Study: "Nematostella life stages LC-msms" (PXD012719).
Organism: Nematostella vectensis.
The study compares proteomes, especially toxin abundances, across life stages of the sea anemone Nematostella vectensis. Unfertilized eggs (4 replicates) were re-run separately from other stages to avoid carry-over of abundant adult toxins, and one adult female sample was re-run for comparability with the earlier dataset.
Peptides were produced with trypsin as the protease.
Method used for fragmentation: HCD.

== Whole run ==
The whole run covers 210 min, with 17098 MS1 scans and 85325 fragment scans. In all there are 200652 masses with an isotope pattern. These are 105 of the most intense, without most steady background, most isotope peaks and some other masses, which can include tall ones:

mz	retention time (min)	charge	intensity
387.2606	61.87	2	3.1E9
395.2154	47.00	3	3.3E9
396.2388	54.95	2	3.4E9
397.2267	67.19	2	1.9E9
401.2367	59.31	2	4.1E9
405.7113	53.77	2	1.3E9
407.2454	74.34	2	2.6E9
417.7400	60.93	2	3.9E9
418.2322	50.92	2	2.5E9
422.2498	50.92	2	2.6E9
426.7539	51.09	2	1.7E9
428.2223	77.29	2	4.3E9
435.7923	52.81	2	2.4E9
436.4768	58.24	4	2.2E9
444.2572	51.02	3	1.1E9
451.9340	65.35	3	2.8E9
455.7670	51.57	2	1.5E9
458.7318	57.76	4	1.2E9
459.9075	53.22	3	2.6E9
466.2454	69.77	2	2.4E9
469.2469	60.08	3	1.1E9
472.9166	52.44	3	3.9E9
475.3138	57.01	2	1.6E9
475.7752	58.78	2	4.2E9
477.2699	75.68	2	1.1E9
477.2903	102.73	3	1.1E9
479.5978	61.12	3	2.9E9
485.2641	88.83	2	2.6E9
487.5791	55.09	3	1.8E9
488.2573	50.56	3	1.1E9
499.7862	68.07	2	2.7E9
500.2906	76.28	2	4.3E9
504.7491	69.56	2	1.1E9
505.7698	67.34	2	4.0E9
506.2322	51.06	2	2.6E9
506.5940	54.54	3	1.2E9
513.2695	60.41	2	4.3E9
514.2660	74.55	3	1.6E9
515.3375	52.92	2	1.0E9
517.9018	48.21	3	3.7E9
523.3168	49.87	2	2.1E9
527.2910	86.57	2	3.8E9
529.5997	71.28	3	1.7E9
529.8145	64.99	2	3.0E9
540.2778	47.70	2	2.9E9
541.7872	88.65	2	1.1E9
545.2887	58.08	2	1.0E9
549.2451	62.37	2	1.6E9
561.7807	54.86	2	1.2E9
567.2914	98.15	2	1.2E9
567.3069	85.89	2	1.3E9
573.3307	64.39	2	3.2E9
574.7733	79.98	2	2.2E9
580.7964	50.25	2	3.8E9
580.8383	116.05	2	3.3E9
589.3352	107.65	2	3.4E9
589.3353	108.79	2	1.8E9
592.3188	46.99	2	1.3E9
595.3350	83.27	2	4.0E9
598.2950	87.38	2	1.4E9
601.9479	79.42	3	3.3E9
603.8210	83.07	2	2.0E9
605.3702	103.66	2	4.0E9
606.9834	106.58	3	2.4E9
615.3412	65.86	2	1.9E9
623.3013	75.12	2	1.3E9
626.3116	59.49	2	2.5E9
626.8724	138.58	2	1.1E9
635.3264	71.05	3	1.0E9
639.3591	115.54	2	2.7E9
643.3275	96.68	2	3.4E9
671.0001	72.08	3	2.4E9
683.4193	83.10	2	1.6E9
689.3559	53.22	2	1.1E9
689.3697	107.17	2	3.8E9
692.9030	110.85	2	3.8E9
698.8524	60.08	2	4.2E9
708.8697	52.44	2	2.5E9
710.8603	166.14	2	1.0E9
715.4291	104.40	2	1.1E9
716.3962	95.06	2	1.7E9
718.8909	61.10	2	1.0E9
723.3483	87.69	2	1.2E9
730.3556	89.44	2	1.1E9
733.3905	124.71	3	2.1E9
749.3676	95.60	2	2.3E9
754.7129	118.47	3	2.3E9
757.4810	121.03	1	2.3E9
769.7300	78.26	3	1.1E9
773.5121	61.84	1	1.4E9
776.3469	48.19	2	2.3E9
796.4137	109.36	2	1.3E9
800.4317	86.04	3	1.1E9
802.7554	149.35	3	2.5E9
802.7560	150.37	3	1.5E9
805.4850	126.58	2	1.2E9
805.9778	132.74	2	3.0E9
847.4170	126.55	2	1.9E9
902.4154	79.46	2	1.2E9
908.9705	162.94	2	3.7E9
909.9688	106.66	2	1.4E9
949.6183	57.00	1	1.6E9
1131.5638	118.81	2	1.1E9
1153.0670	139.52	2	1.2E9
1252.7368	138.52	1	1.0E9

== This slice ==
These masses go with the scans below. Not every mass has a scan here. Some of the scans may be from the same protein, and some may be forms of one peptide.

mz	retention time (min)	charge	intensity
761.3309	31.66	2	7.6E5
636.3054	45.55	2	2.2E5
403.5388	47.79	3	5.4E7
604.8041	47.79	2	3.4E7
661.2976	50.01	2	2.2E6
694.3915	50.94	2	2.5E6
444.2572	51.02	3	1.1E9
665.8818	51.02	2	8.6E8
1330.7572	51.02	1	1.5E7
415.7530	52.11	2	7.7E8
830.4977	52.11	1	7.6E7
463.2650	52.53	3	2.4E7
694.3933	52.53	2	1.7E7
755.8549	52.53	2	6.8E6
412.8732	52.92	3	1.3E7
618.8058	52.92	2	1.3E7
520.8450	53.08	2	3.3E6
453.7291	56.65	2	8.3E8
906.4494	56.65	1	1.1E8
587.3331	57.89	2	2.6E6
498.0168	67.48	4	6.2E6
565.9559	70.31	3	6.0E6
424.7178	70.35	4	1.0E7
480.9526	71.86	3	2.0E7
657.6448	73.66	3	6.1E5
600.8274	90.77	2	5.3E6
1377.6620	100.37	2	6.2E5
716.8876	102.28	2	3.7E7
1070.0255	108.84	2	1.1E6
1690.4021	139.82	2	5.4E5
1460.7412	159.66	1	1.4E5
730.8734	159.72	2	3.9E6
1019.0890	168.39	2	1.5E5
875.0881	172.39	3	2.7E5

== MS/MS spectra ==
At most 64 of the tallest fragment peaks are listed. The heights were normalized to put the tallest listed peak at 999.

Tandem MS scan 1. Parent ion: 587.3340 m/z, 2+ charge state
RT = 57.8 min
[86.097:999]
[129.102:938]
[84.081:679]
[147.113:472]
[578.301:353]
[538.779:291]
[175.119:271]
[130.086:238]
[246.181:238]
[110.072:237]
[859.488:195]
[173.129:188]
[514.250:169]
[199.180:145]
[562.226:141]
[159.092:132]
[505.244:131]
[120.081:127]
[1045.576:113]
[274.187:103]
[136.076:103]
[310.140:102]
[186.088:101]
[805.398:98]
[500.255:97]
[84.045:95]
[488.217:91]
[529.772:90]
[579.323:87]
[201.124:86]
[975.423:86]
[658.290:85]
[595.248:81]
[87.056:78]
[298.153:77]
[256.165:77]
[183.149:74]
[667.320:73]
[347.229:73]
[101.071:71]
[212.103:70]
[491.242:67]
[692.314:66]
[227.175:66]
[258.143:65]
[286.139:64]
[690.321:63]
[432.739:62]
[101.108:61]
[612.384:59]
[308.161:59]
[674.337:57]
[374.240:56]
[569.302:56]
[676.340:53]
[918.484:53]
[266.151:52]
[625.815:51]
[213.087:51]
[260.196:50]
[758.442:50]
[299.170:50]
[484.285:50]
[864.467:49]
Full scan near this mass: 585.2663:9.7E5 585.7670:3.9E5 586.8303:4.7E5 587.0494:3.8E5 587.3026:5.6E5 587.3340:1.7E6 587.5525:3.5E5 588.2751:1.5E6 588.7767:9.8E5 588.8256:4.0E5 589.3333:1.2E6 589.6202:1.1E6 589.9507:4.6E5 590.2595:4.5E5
Candidate: KWTEAALNIK
Assignment confidence: almost certain, 99%
Source protein: RNA helicase (NEMVEDRAFT_v1g95706, A7RWA7)
Ion assignments:
immonium E-H2O 84.045
immonium K-NH3 84.081
immonium L/I 86.097
immonium N 87.056
a1 101.108
y1-H2O 129.102
y1-NH3 130.086
y1 147.113
immonium W 159.092
internal-AAL 256.165
y2 260.196
b2-NH3 298.153
internal-ALN 299.170
y3 374.240
internal-WTEA 488.217
y7 758.442
y8 859.488
y9 1045.576

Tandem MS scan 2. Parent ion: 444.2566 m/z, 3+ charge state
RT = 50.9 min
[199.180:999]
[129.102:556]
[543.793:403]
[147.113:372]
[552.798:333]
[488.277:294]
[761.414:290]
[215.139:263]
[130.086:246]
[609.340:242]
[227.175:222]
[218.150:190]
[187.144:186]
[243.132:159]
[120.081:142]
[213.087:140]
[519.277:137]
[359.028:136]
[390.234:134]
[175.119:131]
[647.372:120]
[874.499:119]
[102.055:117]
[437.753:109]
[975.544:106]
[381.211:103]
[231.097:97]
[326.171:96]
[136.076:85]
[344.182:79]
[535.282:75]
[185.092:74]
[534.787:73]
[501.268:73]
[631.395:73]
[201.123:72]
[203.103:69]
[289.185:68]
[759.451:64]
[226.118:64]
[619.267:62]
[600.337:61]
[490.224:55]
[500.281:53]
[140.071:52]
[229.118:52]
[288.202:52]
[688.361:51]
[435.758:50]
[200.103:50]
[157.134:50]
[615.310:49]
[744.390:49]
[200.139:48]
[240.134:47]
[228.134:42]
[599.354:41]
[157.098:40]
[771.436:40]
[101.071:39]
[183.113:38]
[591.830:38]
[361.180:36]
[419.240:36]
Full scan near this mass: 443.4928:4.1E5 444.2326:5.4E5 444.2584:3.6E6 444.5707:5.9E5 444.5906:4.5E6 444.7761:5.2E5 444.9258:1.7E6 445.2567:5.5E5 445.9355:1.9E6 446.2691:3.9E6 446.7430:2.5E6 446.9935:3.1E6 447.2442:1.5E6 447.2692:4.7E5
Candidate: LLETINKETAAK
Assignment confidence: almost certain, 99%
Source protein: Uncharacterized protein (NEMVEDRAFT_v1g248489, A7T1D0)
Ion assignments:
immonium E 102.055
y1-H2O 129.102
y1-NH3 130.086
y1 147.113
internal-TI-CO 187.144
a2 199.180
y2-H2O 200.139
y2-NH3 201.123
internal-ET-CO 203.103
internal-ET-H2O 213.087
internal-TI 215.139
y2 218.150
b2 227.175
internal-IN 228.134
internal-ET 231.097
internal-LE 243.132
y3 289.185
internal-LET-H2O 326.171
internal-LET 344.182
y7++ 381.211
y4 390.234
y8++ 437.753
y9++ 488.277
y5-H2O 501.268
y5 519.277
y10-H2O++ 543.793
y10++ 552.798
y11-H2O++ 600.337
y11++ 609.340
y6 647.372
y7-NH3 744.390
y7 761.414
y8 874.499
y9 975.544

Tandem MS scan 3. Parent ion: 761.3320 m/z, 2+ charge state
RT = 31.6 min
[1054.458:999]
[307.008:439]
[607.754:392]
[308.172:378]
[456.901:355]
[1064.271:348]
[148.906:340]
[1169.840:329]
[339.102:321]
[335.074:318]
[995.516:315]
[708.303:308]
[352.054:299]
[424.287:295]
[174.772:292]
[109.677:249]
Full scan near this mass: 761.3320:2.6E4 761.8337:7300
Candidate: LGHC[Carbamidomethyl]PYHQHGC[Carbamidomethyl]R
Assignment confidence: about even, 60%
Source protein: Uncharacterized protein (NEMVEDRAFT_v1g248489, A7T1D0), if the peptide is right
Ion assignments:
b3 308.172
y9++ 607.754
y8 1054.458

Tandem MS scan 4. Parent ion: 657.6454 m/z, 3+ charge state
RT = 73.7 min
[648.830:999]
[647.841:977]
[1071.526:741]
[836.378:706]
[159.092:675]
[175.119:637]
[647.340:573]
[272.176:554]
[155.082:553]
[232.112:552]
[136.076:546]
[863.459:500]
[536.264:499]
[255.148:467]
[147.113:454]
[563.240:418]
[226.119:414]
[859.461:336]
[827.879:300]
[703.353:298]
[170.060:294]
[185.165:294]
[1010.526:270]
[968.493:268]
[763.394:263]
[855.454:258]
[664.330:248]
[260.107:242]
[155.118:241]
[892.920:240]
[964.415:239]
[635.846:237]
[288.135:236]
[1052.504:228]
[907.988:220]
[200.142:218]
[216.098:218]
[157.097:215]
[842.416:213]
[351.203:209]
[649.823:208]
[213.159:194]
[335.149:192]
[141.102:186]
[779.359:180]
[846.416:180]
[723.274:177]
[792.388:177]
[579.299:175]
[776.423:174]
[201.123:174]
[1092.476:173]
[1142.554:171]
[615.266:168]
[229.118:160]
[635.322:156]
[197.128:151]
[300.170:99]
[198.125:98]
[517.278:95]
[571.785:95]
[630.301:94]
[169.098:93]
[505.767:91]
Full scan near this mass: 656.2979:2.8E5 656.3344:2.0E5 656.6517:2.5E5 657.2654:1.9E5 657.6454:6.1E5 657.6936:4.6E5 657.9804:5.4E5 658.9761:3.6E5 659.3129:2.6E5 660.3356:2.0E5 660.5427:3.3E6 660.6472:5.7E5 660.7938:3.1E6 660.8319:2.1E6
Candidate: WLNSQLHQQLC[Carbamidomethyl]PMC[Carbamidomethyl]R
Assignment confidence: almost certain, 99%
Source protein: Anaphase-promoting complex subunit 11 (NEMVEDRAFT_v1g235548, A7SJC0)
Ion assignments:
immonium W 159.092
y1 175.119
a2 272.176
b2 300.170
y2 335.149
y4 563.240
y9++ 615.266
y5 723.274
y12++ 779.359
y13++ 836.378
y14++ 892.920
y7 964.415
y8 1092.476

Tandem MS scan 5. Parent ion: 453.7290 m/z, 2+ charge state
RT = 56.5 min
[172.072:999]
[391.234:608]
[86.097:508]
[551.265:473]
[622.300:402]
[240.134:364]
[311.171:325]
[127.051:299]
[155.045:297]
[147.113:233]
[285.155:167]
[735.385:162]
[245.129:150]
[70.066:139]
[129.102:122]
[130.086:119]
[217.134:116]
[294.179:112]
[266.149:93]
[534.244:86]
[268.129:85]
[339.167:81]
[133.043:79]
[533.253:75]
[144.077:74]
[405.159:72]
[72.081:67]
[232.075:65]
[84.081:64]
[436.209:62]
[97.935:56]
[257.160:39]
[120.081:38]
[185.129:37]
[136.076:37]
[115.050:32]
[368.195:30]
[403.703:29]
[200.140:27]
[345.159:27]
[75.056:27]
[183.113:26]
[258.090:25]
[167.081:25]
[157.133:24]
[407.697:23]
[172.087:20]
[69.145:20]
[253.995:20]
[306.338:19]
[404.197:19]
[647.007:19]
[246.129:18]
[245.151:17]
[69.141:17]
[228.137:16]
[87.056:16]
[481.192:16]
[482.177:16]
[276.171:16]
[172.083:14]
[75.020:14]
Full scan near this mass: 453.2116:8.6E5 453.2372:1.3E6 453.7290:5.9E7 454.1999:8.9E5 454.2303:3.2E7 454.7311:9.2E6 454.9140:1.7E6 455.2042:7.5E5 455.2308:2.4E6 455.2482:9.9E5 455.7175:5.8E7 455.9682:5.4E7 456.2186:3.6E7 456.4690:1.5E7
Candidate: GNLAC[Carbamidomethyl]PFK
Assignment confidence: almost certain, 99%
Source protein: Uncharacterized protein (NEMVEDRAFT_v1g248489, A7T1D0)
Ion assignments:
immonium P 70.066
immonium K-NH3 84.081
immonium L/I 86.097
immonium N 87.056
immonium F 120.081
y1-H2O 129.102
y1-NH3 130.086
immonium C(cam) 133.043
a2 144.077
y1 147.113
b2-NH3 155.045
internal-LA-CO 157.133
b2 172.072
internal-LA 185.129
internal-PF-CO 217.134
internal-AC[Carbamidomethyl] 232.075
internal-PF 245.129
a3 257.160
internal-C[Carbamidomethyl]P 258.090
b3-NH3 268.129
y2-H2O 276.171
b3 285.155
y2 294.179
b4-NH3 339.167
internal-LAC[Carbamidomethyl] 345.159
y6++ 368.195
y3 391.234
internal-C[Carbamidomethyl]PF 405.159
y4-H2O 533.253
y4-NH3 534.244
y4 551.265
y5 622.300
y6 735.385

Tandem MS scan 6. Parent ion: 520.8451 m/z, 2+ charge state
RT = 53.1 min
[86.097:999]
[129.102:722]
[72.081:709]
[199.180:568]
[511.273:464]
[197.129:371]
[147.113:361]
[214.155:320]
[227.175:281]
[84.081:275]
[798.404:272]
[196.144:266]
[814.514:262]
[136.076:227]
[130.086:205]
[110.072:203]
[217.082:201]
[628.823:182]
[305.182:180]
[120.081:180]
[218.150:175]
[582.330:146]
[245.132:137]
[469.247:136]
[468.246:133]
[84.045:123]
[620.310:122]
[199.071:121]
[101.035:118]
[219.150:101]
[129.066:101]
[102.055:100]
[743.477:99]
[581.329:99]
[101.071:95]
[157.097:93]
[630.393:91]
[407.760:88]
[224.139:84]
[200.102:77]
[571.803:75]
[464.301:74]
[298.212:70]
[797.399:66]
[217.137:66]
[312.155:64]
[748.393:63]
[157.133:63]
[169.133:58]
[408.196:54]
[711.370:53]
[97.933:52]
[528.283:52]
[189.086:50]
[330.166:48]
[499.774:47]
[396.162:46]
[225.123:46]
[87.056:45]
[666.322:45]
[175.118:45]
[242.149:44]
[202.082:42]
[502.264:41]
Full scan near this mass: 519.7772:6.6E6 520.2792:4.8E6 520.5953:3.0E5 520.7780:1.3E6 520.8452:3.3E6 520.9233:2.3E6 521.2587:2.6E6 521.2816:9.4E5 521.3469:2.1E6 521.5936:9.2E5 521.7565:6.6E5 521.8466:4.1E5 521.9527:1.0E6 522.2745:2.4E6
Candidate: LLAIQNIKK
Assignment confidence: almost certain, 99%
Source protein: Phosphomannomutase (NEMVEDRAFT_v1g159761, A7RKH5)
Ion assignments:
immonium Q-NH3 84.045
immonium K-NH3 84.081
immonium L/I 86.097
immonium N 87.056
immonium Q 101.071
y1-H2O 129.102
y1-NH3 130.086
y1 147.113
a2 199.180
b2 227.175
b3 298.212
y7++ 407.760
y8++ 464.301
y5 630.393
y6 743.477
y7 814.514

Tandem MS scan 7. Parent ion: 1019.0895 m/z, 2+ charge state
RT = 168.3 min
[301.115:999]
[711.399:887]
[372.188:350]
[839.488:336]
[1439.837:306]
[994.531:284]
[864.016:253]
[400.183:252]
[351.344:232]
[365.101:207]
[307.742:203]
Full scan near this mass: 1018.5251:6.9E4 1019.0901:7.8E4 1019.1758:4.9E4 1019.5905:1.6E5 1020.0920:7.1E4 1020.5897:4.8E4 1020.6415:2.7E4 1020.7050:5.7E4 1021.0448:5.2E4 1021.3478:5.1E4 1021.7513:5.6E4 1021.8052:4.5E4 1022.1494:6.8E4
Candidate: ANDVVVLTAQILLNALQNK
Assignment confidence: about even, 60%
Source protein: RNA helicase (NEMVEDRAFT_v1g95706, A7RWA7), if the peptide is right
Ion assignments:
b3 301.115
y3-NH3 372.188
b4 400.183
b7 711.399
b10-NH3 994.531
y13 1439.837

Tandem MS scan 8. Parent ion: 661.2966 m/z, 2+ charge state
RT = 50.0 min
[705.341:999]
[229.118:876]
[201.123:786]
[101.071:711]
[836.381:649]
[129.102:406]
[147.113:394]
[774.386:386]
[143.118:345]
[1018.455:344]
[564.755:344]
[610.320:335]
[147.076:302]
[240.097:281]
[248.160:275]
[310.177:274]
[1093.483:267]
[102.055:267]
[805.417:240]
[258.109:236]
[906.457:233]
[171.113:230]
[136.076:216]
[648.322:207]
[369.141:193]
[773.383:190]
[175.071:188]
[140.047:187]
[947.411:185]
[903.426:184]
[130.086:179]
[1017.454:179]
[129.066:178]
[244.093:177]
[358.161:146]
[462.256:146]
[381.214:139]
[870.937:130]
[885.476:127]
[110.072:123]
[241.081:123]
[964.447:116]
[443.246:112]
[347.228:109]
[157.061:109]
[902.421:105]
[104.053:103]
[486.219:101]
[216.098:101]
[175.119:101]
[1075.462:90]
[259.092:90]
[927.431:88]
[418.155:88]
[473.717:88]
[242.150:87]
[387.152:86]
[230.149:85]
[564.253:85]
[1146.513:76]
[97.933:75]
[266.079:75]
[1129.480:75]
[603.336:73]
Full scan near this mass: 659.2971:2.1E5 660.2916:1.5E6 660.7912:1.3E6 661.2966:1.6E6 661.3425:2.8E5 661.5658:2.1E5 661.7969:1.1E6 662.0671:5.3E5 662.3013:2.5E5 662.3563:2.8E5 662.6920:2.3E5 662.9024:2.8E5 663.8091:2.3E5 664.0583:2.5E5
Candidate: VEEQMGGEDVTK
Assignment confidence: highly likely, 90%
Source protein: Phosphomannomutase (NEMVEDRAFT_v1g159761, A7RKH5)
Ion assignments:
immonium Q 101.071
immonium E 102.055
immonium M 104.053
y1-H2O 129.102
y1-NH3 130.086
y1 147.113
a2 201.123
b2 229.118
y2-H2O 230.149
internal-EQ-H2O 240.097
internal-EE-H2O 241.081
internal-GGE 244.093
y2 248.160
internal-EQ 258.109
internal-EE 259.092
y3 347.228
b3 358.161
internal-EEQ-H2O 369.141
internal-EEQ 387.152
y4 462.256
y9-H2O++ 473.717
b4 486.219
y6 648.322
y7 705.341
y8 836.381
y9-NH3 947.411
y9 964.447
y10 1093.483

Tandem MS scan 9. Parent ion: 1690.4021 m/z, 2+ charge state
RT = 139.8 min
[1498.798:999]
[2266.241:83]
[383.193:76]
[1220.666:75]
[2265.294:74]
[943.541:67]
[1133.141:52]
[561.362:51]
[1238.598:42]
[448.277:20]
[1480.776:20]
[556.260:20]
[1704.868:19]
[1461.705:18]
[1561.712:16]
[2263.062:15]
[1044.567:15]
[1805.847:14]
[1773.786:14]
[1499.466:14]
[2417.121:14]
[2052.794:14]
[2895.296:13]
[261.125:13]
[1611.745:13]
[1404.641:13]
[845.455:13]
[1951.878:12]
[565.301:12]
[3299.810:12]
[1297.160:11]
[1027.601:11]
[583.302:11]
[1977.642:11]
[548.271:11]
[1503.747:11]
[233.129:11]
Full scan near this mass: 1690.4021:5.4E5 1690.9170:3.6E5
Candidate: no reliable match

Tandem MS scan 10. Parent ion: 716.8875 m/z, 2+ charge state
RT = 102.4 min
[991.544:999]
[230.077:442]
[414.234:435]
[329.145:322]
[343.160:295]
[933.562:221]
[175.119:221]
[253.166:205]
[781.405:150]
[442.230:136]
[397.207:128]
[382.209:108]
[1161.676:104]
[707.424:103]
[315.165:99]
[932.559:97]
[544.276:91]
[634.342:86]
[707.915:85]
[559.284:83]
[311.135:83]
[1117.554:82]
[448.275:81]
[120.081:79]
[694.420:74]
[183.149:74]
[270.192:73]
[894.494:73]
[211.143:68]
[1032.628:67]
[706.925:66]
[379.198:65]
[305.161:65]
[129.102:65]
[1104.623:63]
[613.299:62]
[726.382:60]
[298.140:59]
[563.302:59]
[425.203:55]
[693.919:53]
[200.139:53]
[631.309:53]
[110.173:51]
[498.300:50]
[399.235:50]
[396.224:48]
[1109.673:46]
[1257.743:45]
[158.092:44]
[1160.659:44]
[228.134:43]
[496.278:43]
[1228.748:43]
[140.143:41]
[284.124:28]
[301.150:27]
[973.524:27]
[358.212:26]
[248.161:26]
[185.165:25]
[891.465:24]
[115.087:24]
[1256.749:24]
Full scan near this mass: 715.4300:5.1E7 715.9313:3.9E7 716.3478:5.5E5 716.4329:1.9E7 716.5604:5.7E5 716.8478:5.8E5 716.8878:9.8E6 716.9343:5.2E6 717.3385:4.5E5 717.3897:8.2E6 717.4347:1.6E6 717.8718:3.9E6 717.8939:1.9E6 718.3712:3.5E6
Candidate: VN[Deamidated]NIPIFADSITK
Assignment confidence: highly likely, 95%
Not ruled out: VNN[Deamidated]IPIFADSITK (less likely, 5%)
Source protein: Uncharacterized protein (NEMVEDRAFT_v1g248489, A7T1D0)
Ion assignments for the leading candidate:
immonium F 120.081
y1-H2O 129.102
y2 248.161
a3 301.150
b3-H2O 311.135
b3 329.145
internal-N[Deamidated]NI 343.160
internal-PIF 358.212
a4 414.234
b4-NH3 425.203
b4 442.230
y4 448.275
y9++ 496.278
internal-PIFAD 544.276
y5 563.302
internal-PIFADS 631.309
y6 634.342
y7 781.405
y8 894.494
y9-H2O 973.524
y9 991.544
y10 1104.623

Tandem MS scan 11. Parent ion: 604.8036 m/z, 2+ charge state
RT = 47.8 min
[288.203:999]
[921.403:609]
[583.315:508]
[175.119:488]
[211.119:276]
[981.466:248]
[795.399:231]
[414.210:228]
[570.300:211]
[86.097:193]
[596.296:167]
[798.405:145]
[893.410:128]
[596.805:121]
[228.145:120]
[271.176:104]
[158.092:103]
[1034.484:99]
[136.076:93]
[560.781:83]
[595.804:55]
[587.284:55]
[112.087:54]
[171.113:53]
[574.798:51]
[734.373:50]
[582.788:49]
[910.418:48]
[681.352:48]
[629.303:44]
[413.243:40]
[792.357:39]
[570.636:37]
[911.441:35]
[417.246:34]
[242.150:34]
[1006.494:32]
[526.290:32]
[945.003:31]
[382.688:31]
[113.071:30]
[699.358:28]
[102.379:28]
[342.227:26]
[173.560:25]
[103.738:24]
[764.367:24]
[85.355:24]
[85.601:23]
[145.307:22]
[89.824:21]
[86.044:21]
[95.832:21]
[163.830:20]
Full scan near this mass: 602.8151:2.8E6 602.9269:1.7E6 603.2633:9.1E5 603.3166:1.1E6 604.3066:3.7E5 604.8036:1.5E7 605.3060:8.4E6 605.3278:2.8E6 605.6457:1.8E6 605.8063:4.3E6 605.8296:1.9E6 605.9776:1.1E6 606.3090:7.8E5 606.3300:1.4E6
Candidate: ARADNTYELR
Assignment confidence: almost certain, 99%
Source protein: Uncharacterized protein (NEMVEDRAFT_v1g248489, A7T1D0)
Ion assignments:
immonium L/I 86.097
immonium R-NH3 112.087
immonium Y 136.076
y1-NH3 158.092
y1 175.119
b2-NH3 211.119
b2 228.145
y2-NH3 271.176
y2 288.203
b4 414.210
y3 417.246
precursor-H2O++ 595.804
precursor-NH3++ 596.296
b6 629.303
y5 681.352
a7 764.367
b7 792.357
y6 795.399
y7-NH3 893.410
y7 910.418
b8 921.403
y8 981.466
a9 1006.494
b9 1034.484

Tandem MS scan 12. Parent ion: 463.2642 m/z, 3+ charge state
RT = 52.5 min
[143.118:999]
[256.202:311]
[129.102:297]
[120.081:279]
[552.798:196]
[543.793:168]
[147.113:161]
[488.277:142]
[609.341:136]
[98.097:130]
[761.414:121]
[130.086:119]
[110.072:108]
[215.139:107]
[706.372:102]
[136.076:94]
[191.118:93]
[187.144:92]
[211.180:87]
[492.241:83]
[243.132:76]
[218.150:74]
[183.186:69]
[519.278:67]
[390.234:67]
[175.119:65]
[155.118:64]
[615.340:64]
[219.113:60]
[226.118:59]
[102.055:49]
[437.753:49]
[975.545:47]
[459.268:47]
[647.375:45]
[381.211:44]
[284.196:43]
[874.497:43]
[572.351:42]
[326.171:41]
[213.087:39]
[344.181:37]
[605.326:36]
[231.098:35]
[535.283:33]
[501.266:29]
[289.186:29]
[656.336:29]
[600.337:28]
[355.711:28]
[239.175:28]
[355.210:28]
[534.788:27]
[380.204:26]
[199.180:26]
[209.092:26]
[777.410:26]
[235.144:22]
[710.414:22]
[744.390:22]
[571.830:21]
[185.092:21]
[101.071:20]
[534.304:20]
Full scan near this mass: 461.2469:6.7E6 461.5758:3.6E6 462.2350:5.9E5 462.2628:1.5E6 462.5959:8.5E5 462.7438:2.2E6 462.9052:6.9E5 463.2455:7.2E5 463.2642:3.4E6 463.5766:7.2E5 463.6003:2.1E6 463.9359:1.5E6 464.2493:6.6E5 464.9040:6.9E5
Relative to scan 2, the neutral mass is about 57.02 Da heavier. Shared peaks include that scan's y7, y7++, y8, y8++, y9, y9++, y10++ and y11++. Shifted by that mass: scan 2's b2 to 284.196.
Candidate: [Carbamidomethyl]-LLETINKETAAK
Assignment confidence: highly likely, 85%
Source protein: Uncharacterized protein (NEMVEDRAFT_v1g248489, A7T1D0)
Ion assignments:
immonium E 102.055
y1-H2O 129.102
y1-NH3 130.086
a1 143.118
y1 147.113
internal-TI-CO 187.144
internal-ET-H2O 213.087
internal-TI 215.139
y2 218.150
internal-ET 231.098
internal-LE 243.132
a2 256.202
b2 284.196
y3 289.186
internal-LET-H2O 326.171
internal-LET 344.181
y7++ 381.211
y4 390.234
y8++ 437.753
y9++ 488.277
y5-H2O 501.266
y5 519.278
y10-H2O++ 543.793
y10++ 552.798
y11-H2O++ 600.337
y11++ 609.341
y6 647.375
y7-NH3 744.390
y7 761.414
y8 874.497
y9 975.545

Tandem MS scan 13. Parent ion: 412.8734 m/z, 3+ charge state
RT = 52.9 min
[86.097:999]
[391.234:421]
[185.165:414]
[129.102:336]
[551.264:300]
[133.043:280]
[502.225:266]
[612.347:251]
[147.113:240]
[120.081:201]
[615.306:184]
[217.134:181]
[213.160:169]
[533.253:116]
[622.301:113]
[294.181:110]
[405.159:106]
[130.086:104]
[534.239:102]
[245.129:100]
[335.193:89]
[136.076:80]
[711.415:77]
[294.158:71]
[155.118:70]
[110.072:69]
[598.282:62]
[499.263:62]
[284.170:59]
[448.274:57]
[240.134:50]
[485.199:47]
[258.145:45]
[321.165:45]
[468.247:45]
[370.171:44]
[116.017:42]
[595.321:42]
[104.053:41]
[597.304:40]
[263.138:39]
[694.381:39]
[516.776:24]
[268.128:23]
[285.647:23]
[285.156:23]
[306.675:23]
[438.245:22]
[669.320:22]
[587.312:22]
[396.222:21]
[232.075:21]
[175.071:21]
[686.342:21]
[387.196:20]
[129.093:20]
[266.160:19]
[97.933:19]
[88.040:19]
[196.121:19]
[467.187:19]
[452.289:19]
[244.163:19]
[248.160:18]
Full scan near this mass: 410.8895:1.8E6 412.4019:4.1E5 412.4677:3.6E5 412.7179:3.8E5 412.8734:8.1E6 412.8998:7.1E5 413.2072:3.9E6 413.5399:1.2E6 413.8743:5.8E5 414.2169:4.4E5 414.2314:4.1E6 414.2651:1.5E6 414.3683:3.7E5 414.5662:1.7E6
Against scan 5, this peptide measures about 330.15 Da heavier. Shared peaks include that scan's y1, y2, y3, y4 and y5. Moved by the same mass: that scan's b2 to 502.225 (b5 here), b3 to 615.306 (b6 here).
Candidate: DSKGNLAC[Carbamidomethyl]PFK
Assignment confidence: almost certain, 99%
Source protein: Uncharacterized protein (NEMVEDRAFT_v1g248489, A7T1D0)
Ion assignments:
immonium L/I 86.097
a1 88.040
immonium F 120.081
y1-H2O 129.102
y1-NH3 130.086
immonium C(cam) 133.043
y1 147.113
a2 175.071
y3++ 196.121
internal-PF-CO 217.134
internal-AC[Carbamidomethyl] 232.075
internal-PF 245.129
internal-GNL 285.156
y2 294.181
b4-H2O 370.171
internal-SKGN 387.196
y3 391.234
internal-C[Carbamidomethyl]PF 405.159
b5-NH3 485.199
b5 502.225
y4-H2O 533.253
y4-NH3 534.239
y4 551.264
a6 587.312
b6-H2O 597.304
b6-NH3 598.282
b6 615.306
y5 622.301
b7-NH3 669.320
b7 686.342

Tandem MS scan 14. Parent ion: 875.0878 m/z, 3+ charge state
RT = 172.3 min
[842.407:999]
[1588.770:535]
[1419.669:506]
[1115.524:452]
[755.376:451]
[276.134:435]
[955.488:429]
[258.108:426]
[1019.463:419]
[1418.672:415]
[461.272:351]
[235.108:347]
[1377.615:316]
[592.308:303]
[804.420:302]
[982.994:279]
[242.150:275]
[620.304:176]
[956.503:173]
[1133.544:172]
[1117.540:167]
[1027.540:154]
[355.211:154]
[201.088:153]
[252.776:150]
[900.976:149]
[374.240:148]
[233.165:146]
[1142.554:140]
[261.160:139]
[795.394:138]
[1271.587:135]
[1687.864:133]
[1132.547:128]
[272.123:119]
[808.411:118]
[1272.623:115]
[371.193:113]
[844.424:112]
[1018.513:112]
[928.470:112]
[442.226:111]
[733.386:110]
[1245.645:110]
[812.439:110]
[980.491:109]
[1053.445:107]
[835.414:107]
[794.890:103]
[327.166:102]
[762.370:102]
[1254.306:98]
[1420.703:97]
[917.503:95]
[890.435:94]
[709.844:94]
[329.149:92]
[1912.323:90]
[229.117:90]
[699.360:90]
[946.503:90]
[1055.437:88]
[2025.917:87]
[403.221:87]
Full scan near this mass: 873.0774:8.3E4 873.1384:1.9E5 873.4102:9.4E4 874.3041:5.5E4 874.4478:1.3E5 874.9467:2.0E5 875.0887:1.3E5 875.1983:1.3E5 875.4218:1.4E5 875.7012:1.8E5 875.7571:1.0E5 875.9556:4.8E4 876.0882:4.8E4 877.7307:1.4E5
Candidate: FLGEDSIQELIDFC[Carbamidomethyl]LSYMSNIK with an M+1 precursor
Assignment confidence: almost certain, 99%
Source protein: Phosphomannomutase (NEMVEDRAFT_v1g159761, A7RKH5)
Ion assignments:
a2 233.165
b2 261.160
internal-IQE 371.193
y3 374.240
y4 461.272
y5 592.308
y6 755.376
b7 762.370
y7 842.407
b8 890.435
y8 955.488
b9 1019.463
y9 1115.524
b10 1132.547
b10 13C 1133.544
b11 1245.645
y11 1377.615

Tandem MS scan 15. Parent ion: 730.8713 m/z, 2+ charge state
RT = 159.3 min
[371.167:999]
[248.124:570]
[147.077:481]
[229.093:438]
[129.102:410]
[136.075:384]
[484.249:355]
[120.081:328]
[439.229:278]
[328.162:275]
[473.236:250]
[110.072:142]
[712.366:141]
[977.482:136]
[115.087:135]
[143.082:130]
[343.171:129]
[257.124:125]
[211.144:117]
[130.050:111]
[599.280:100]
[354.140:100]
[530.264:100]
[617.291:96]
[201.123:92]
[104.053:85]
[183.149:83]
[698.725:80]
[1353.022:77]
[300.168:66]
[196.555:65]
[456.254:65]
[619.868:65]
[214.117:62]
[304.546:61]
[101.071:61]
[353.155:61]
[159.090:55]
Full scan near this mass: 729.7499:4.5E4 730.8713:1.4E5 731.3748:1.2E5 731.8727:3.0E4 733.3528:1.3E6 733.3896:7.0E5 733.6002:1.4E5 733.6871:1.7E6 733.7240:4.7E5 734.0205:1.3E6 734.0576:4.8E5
Candidate: [Carbamyl]-VNNIPIFDGSITQ
Assignment confidence: highly likely, 85%
Source protein: a variant or close relative of Uncharacterized protein (NEMVEDRAFT_v1g248489, A7T1D0)
Ion assignments:
immonium Q 101.071
a1 115.087
immonium F 120.081
y1-NH3 130.050
b1 143.082
y1 147.077
internal-IP-CO 183.149
internal-SI 201.123
internal-IP 211.144
internal-NN 229.093
y2 248.124
b2 257.124
a3 343.171
b3-H2O 353.155
b3-NH3 354.140
b3 371.167
internal-NNIP 439.229
a4 456.254
internal-PIFD 473.236
b4 484.249
internal-PIFDG 530.264
internal-PIFDGS 617.291
y9 977.482

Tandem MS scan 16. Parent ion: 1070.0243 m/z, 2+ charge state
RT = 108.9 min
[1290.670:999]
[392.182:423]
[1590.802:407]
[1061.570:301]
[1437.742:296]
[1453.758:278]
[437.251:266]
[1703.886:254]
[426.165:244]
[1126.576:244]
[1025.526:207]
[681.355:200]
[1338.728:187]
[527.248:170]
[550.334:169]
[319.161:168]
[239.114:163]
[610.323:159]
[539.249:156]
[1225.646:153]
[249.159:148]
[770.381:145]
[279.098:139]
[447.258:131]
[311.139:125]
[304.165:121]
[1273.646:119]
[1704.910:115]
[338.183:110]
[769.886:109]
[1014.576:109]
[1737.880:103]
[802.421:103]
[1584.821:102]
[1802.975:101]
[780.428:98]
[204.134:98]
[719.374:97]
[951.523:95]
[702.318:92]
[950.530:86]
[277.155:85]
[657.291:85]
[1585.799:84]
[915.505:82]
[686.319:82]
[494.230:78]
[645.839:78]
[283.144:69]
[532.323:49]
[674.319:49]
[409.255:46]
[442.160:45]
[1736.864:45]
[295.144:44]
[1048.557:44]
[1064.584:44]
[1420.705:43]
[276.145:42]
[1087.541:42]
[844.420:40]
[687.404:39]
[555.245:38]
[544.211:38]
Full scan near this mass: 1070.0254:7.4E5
Candidate: LYDYFFPENGLVAYKDGK
Assignment confidence: almost certain, 99%
Source protein: Phosphomannomutase (NEMVEDRAFT_v1g159761, A7RKH5)
Ion assignments:
y2 204.134
a2 249.159
b2 277.155
y3 319.161
b3 392.182
internal-DYF 426.165
internal-YDY 442.160
y4 447.258
a4 527.248
b4 555.245
y5 610.323
y12++ 645.839
a5 674.319
y6 681.355
b5 702.318
y13++ 719.374
y7 780.428
y9 950.530
y10 1064.584
y12-NH3 1273.646
y12 1290.670
y13-NH3 1420.705
y13 1437.742
y14 1584.821

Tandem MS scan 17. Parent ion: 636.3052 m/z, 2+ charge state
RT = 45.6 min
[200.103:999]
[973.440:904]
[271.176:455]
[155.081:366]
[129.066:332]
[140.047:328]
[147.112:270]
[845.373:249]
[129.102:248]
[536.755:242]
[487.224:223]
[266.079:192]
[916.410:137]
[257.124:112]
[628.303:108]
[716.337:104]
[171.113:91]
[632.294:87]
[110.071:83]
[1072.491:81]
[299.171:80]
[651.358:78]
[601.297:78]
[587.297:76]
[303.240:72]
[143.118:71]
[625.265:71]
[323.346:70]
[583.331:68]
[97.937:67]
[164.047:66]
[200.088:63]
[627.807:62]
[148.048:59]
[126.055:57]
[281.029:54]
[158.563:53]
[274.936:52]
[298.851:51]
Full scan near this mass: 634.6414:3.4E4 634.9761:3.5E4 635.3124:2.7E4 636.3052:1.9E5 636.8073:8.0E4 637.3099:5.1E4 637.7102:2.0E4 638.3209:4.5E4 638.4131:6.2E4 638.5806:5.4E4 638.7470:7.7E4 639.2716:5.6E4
Candidate: AGAVGAEEHTMAK
Assignment confidence: almost certain, 99%
Source protein: Cyclin B (NEMVEDRAFT_v1g126046, A7SPG5)
Ion assignments:
immonium H 110.071
b2 129.066
y1-H2O 129.102
internal-AV-CO 143.118
y1 147.112
internal-AV 171.113
b3 200.103
a4 271.176
b4 299.171
y9++ 487.224
y10++ 536.755
y5 587.297
y6 716.337
y7 845.373
y8 916.410
y9 973.440
y10 1072.491

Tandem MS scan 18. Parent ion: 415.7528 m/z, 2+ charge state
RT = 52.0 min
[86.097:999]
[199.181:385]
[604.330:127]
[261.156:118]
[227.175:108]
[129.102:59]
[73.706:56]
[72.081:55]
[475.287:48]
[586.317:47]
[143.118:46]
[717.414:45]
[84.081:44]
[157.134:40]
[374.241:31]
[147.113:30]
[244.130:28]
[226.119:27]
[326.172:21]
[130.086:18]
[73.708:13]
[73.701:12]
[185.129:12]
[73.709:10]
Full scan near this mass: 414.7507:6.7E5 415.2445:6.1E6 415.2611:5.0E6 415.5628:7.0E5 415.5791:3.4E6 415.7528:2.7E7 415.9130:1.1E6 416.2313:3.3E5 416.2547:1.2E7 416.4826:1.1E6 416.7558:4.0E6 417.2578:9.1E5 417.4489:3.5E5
Against scan 2, the neutral mass is about 500.26 Da lighter. The peaks in common include that scan's b2 and y1. Moved by the same mass: that scan's y7 to 261.156 (y2 here), y8 to 374.241 (y3 here), y9 to 475.287 (y4 here).
Candidate: LLETINK
Assignment confidence: highly likely, 85%
Not ruled out: LIETINK (less likely, 10%)
Source protein: Uncharacterized protein (NEMVEDRAFT_v1g248489, A7T1D0)
Ion assignments for the leading candidate:
immonium K-NH3 84.081
immonium L/I 86.097
y1-H2O 129.102
y1-NH3 130.086
y1 147.113
a2 199.181
b2 227.175
y2-NH3 244.130
y2 261.156
y3 374.241
y4 475.287
y5-H2O 586.317
y5 604.330
y6 717.414

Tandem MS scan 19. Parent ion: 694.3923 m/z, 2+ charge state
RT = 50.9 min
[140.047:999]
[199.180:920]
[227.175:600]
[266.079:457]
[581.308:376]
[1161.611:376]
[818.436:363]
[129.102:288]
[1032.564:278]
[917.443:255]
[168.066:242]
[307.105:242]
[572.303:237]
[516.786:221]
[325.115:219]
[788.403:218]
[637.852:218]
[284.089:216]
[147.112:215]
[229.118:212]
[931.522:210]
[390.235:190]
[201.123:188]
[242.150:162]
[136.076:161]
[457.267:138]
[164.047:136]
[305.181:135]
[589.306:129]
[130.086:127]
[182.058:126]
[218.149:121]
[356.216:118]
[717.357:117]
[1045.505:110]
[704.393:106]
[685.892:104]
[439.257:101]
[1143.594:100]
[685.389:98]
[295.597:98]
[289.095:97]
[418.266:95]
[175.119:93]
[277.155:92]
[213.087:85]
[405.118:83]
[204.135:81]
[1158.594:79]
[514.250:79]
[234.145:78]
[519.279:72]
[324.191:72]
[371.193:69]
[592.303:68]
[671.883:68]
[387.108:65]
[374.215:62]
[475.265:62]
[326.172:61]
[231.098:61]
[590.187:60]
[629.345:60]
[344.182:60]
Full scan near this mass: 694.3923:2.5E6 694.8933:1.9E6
Same neutral mass as scan 12, at another charge, but 2 min earlier. A modification may sit on another residue here, which would move the fragments between the two sites. The peaks in common include that scan's y1, y2, y4 and y5.
Candidate: LLETINK[Carbamidomethyl]ETAAK
Assignment confidence: more likely than not, 75%
Source protein: Uncharacterized protein (NEMVEDRAFT_v1g248489, A7T1D0), if the peptide is right
Ion assignments:
y1-H2O 129.102
y1-NH3 130.086
y1 147.112
a2 199.180
y2-NH3 201.123
internal-ET-H2O 213.087
y2 218.149
b2 227.175
internal-ET 231.098
y6-NH3++ 344.182
b3 356.216
y4 390.235
b4-H2O 439.257
b4 457.267
y9++ 516.786
y5 519.279
y10-H2O++ 572.303
y10++ 581.308
y11-NH3++ 629.345
y11++ 637.852
precursor-H2O++ 685.389
precursor-H2O++ 13C 685.892
y6 704.393
y7 818.436
y8 931.522
y9 1032.564
y10-H2O 1143.594
y10 1161.611

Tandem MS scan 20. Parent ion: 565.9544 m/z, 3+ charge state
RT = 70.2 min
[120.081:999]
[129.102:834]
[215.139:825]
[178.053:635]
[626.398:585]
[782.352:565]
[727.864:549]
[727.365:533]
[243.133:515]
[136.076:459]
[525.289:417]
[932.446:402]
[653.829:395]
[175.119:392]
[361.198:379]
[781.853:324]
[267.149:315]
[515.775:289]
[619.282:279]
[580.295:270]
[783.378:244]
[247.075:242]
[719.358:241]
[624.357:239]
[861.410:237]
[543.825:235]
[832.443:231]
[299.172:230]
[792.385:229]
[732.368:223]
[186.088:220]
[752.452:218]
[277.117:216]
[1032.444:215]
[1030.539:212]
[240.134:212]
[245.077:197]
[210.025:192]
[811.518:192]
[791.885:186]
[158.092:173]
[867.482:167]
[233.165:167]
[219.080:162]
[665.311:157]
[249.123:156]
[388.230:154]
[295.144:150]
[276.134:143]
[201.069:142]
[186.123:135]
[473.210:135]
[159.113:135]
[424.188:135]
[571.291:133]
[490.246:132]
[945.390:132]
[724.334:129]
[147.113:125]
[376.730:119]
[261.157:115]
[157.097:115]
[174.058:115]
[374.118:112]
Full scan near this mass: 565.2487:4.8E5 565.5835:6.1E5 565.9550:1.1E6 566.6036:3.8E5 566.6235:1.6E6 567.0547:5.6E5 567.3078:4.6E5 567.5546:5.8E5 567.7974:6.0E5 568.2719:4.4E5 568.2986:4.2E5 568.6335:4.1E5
Candidate: IEFFEYDKVHNVR
Assignment confidence: almost certain, 99%
Source protein: Phosphomannomutase (NEMVEDRAFT_v1g159761, A7RKH5)
Ion assignments:
immonium F 120.081
immonium Y 136.076
y1-NH3 158.092
y1 175.119
a2 215.139
b2 243.133
y6++ 376.730
y3 388.230
internal-EFF 424.188
y8++ 515.775
y4 525.289
y9-H2O++ 571.291
y9++ 580.295
y5 624.357
y10++ 653.829
y11++ 727.365
y11++ 13C 727.864
y6 752.452
y12-NH3++ 783.378
y12++ 791.885
y12++ 13C 792.385
y7 867.482
y8 1030.539

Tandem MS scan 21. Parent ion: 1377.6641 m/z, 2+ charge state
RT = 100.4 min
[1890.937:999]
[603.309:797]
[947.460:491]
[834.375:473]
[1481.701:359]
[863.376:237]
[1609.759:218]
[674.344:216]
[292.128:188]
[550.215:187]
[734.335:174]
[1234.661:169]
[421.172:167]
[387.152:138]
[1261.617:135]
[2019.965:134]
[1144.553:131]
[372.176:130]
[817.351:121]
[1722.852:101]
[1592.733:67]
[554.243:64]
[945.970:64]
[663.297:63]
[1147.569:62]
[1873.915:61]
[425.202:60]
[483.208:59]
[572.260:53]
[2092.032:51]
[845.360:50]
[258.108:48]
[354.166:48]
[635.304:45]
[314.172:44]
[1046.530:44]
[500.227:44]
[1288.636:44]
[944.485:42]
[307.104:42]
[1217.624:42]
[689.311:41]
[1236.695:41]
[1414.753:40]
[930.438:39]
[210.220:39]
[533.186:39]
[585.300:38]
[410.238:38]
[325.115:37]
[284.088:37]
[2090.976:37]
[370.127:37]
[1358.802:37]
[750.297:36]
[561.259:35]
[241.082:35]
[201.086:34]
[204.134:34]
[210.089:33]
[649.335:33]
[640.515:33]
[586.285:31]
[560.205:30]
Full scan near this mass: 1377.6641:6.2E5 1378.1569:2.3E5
Candidate: YQEELAEPAIQGYNTVIC[Carbamidomethyl]APTNSGK with an M+1 precursor
Assignment confidence: almost certain, 99%
Source protein: RNA helicase (NEMVEDRAFT_v1g95706, A7RWA7)
Ion assignments:
internal-AE 201.086
y2 204.134
internal-QE 258.108
b2 292.128
internal-ELA 314.172
internal-EEL-H2O 354.166
internal-EEL 372.176
internal-QEE 387.152
internal-PAIQ 410.238
b3 421.172
b4-NH3 533.186
b4 550.215
y6-H2O 585.300
y6-NH3 586.285
y6 603.309
a5 635.304
b5 663.297
y7 674.344
b6 734.335
y8-NH3 817.351
y8 834.375
b7-H2O 845.360
b7 863.376
y9-NH3 930.438
y18++ 945.970
y9 947.460
y10 1046.530
b10 1144.553
y11 1147.569
y12 1261.617
y14 1481.701
y15-NH3 1592.733
y15 1609.759
y16 1722.852
y18-NH3 1873.915
y18 1890.937
y19 2019.965

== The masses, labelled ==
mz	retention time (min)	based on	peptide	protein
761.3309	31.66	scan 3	LGHC[Carbamidomethyl]PYHQHGC[Carbamidomethyl]R (uncertain)	Uncharacterized protein (A7T1D0), if the peptide is right
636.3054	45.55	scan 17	AGAVGAEEHTMAK	Cyclin B (A7SPG5)
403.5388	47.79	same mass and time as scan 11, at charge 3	ARADNTYELR	Uncharacterized protein (A7T1D0)
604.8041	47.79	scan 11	ARADNTYELR	Uncharacterized protein (A7T1D0)
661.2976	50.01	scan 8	VEEQMGGEDVTK	Phosphomannomutase (A7RKH5)
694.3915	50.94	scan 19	LLETINK[Carbamidomethyl]ETAAK (uncertain)	Uncharacterized protein (A7T1D0), if the peptide is right
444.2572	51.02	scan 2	LLETINKETAAK	Uncharacterized protein (A7T1D0)
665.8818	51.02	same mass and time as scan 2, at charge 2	LLETINKETAAK	Uncharacterized protein (A7T1D0)
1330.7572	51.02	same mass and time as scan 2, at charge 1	LLETINKETAAK	Uncharacterized protein (A7T1D0)
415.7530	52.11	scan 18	LLETINK	Uncharacterized protein (A7T1D0)
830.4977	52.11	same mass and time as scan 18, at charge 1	LLETINK	Uncharacterized protein (A7T1D0)
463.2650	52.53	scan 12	[Carbamidomethyl]-LLETINKETAAK	Uncharacterized protein (A7T1D0)
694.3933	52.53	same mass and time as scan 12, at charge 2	[Carbamidomethyl]-LLETINKETAAK	Uncharacterized protein (A7T1D0)
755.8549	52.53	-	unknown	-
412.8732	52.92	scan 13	DSKGNLAC[Carbamidomethyl]PFK	Uncharacterized protein (A7T1D0)
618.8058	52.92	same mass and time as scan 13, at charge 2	DSKGNLAC[Carbamidomethyl]PFK	Uncharacterized protein (A7T1D0)
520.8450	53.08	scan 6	LLAIQNIKK	Phosphomannomutase (A7RKH5)
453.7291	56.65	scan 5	GNLAC[Carbamidomethyl]PFK	Uncharacterized protein (A7T1D0)
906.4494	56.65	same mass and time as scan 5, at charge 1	GNLAC[Carbamidomethyl]PFK	Uncharacterized protein (A7T1D0)
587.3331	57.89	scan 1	KWTEAALNIK	RNA helicase (A7RWA7)
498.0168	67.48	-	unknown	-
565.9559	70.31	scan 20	IEFFEYDKVHNVR	Phosphomannomutase (A7RKH5)
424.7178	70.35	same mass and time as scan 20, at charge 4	IEFFEYDKVHNVR	Phosphomannomutase (A7RKH5)
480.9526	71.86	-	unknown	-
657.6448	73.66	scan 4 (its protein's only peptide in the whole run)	WLNSQLHQQLC[Carbamidomethyl]PMC[Carbamidomethyl]R	Anaphase-promoting complex subunit 11 (A7SJC0) (rests on one peptide)
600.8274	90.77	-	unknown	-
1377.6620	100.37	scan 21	YQEELAEPAIQGYNTVIC[Carbamidomethyl]APTNSGK with an M+1 precursor	RNA helicase (A7RWA7)
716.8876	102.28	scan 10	VN[Deamidated]NIPIFADSITK (site uncertain)	Uncharacterized protein (A7T1D0)
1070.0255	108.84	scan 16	LYDYFFPENGLVAYKDGK	Phosphomannomutase (A7RKH5)
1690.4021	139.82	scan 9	unknown	-
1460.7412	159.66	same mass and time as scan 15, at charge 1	[Carbamyl]-VNNIPIFDGSITQ	a variant or close relative of Uncharacterized protein (A7T1D0)
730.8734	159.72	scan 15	[Carbamyl]-VNNIPIFDGSITQ	a variant or close relative of Uncharacterized protein (A7T1D0)
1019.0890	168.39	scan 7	ANDVVVLTAQILLNALQNK (uncertain)	RNA helicase (A7RWA7), if the peptide is right
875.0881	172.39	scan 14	FLGEDSIQELIDFC[Carbamidomethyl]LSYMSNIK with an M+1 precursor	Phosphomannomutase (A7RKH5)

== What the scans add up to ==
- Scans 1 and 21: 2 peptides of RNA helicase (NEMVEDRAFT_v1g95706, A7RWA7). These scans cover residues 6-30 and 633-642 of its 672 residues. Scan 7 may belong here too.
- Scans 2, 5, 10, 11, 12, 13, 15 and 18: 7 peptides of Uncharacterized protein (NEMVEDRAFT_v1g248489, A7T1D0) or of its close relatives. Scans 3 and 19 may belong here too.
- Scans 6, 8, 14, 16 and 20: 5 peptides of Phosphomannomutase (NEMVEDRAFT_v1g159761, A7RKH5). These scans cover residues 55-115 and 146-158 of its 250 residues.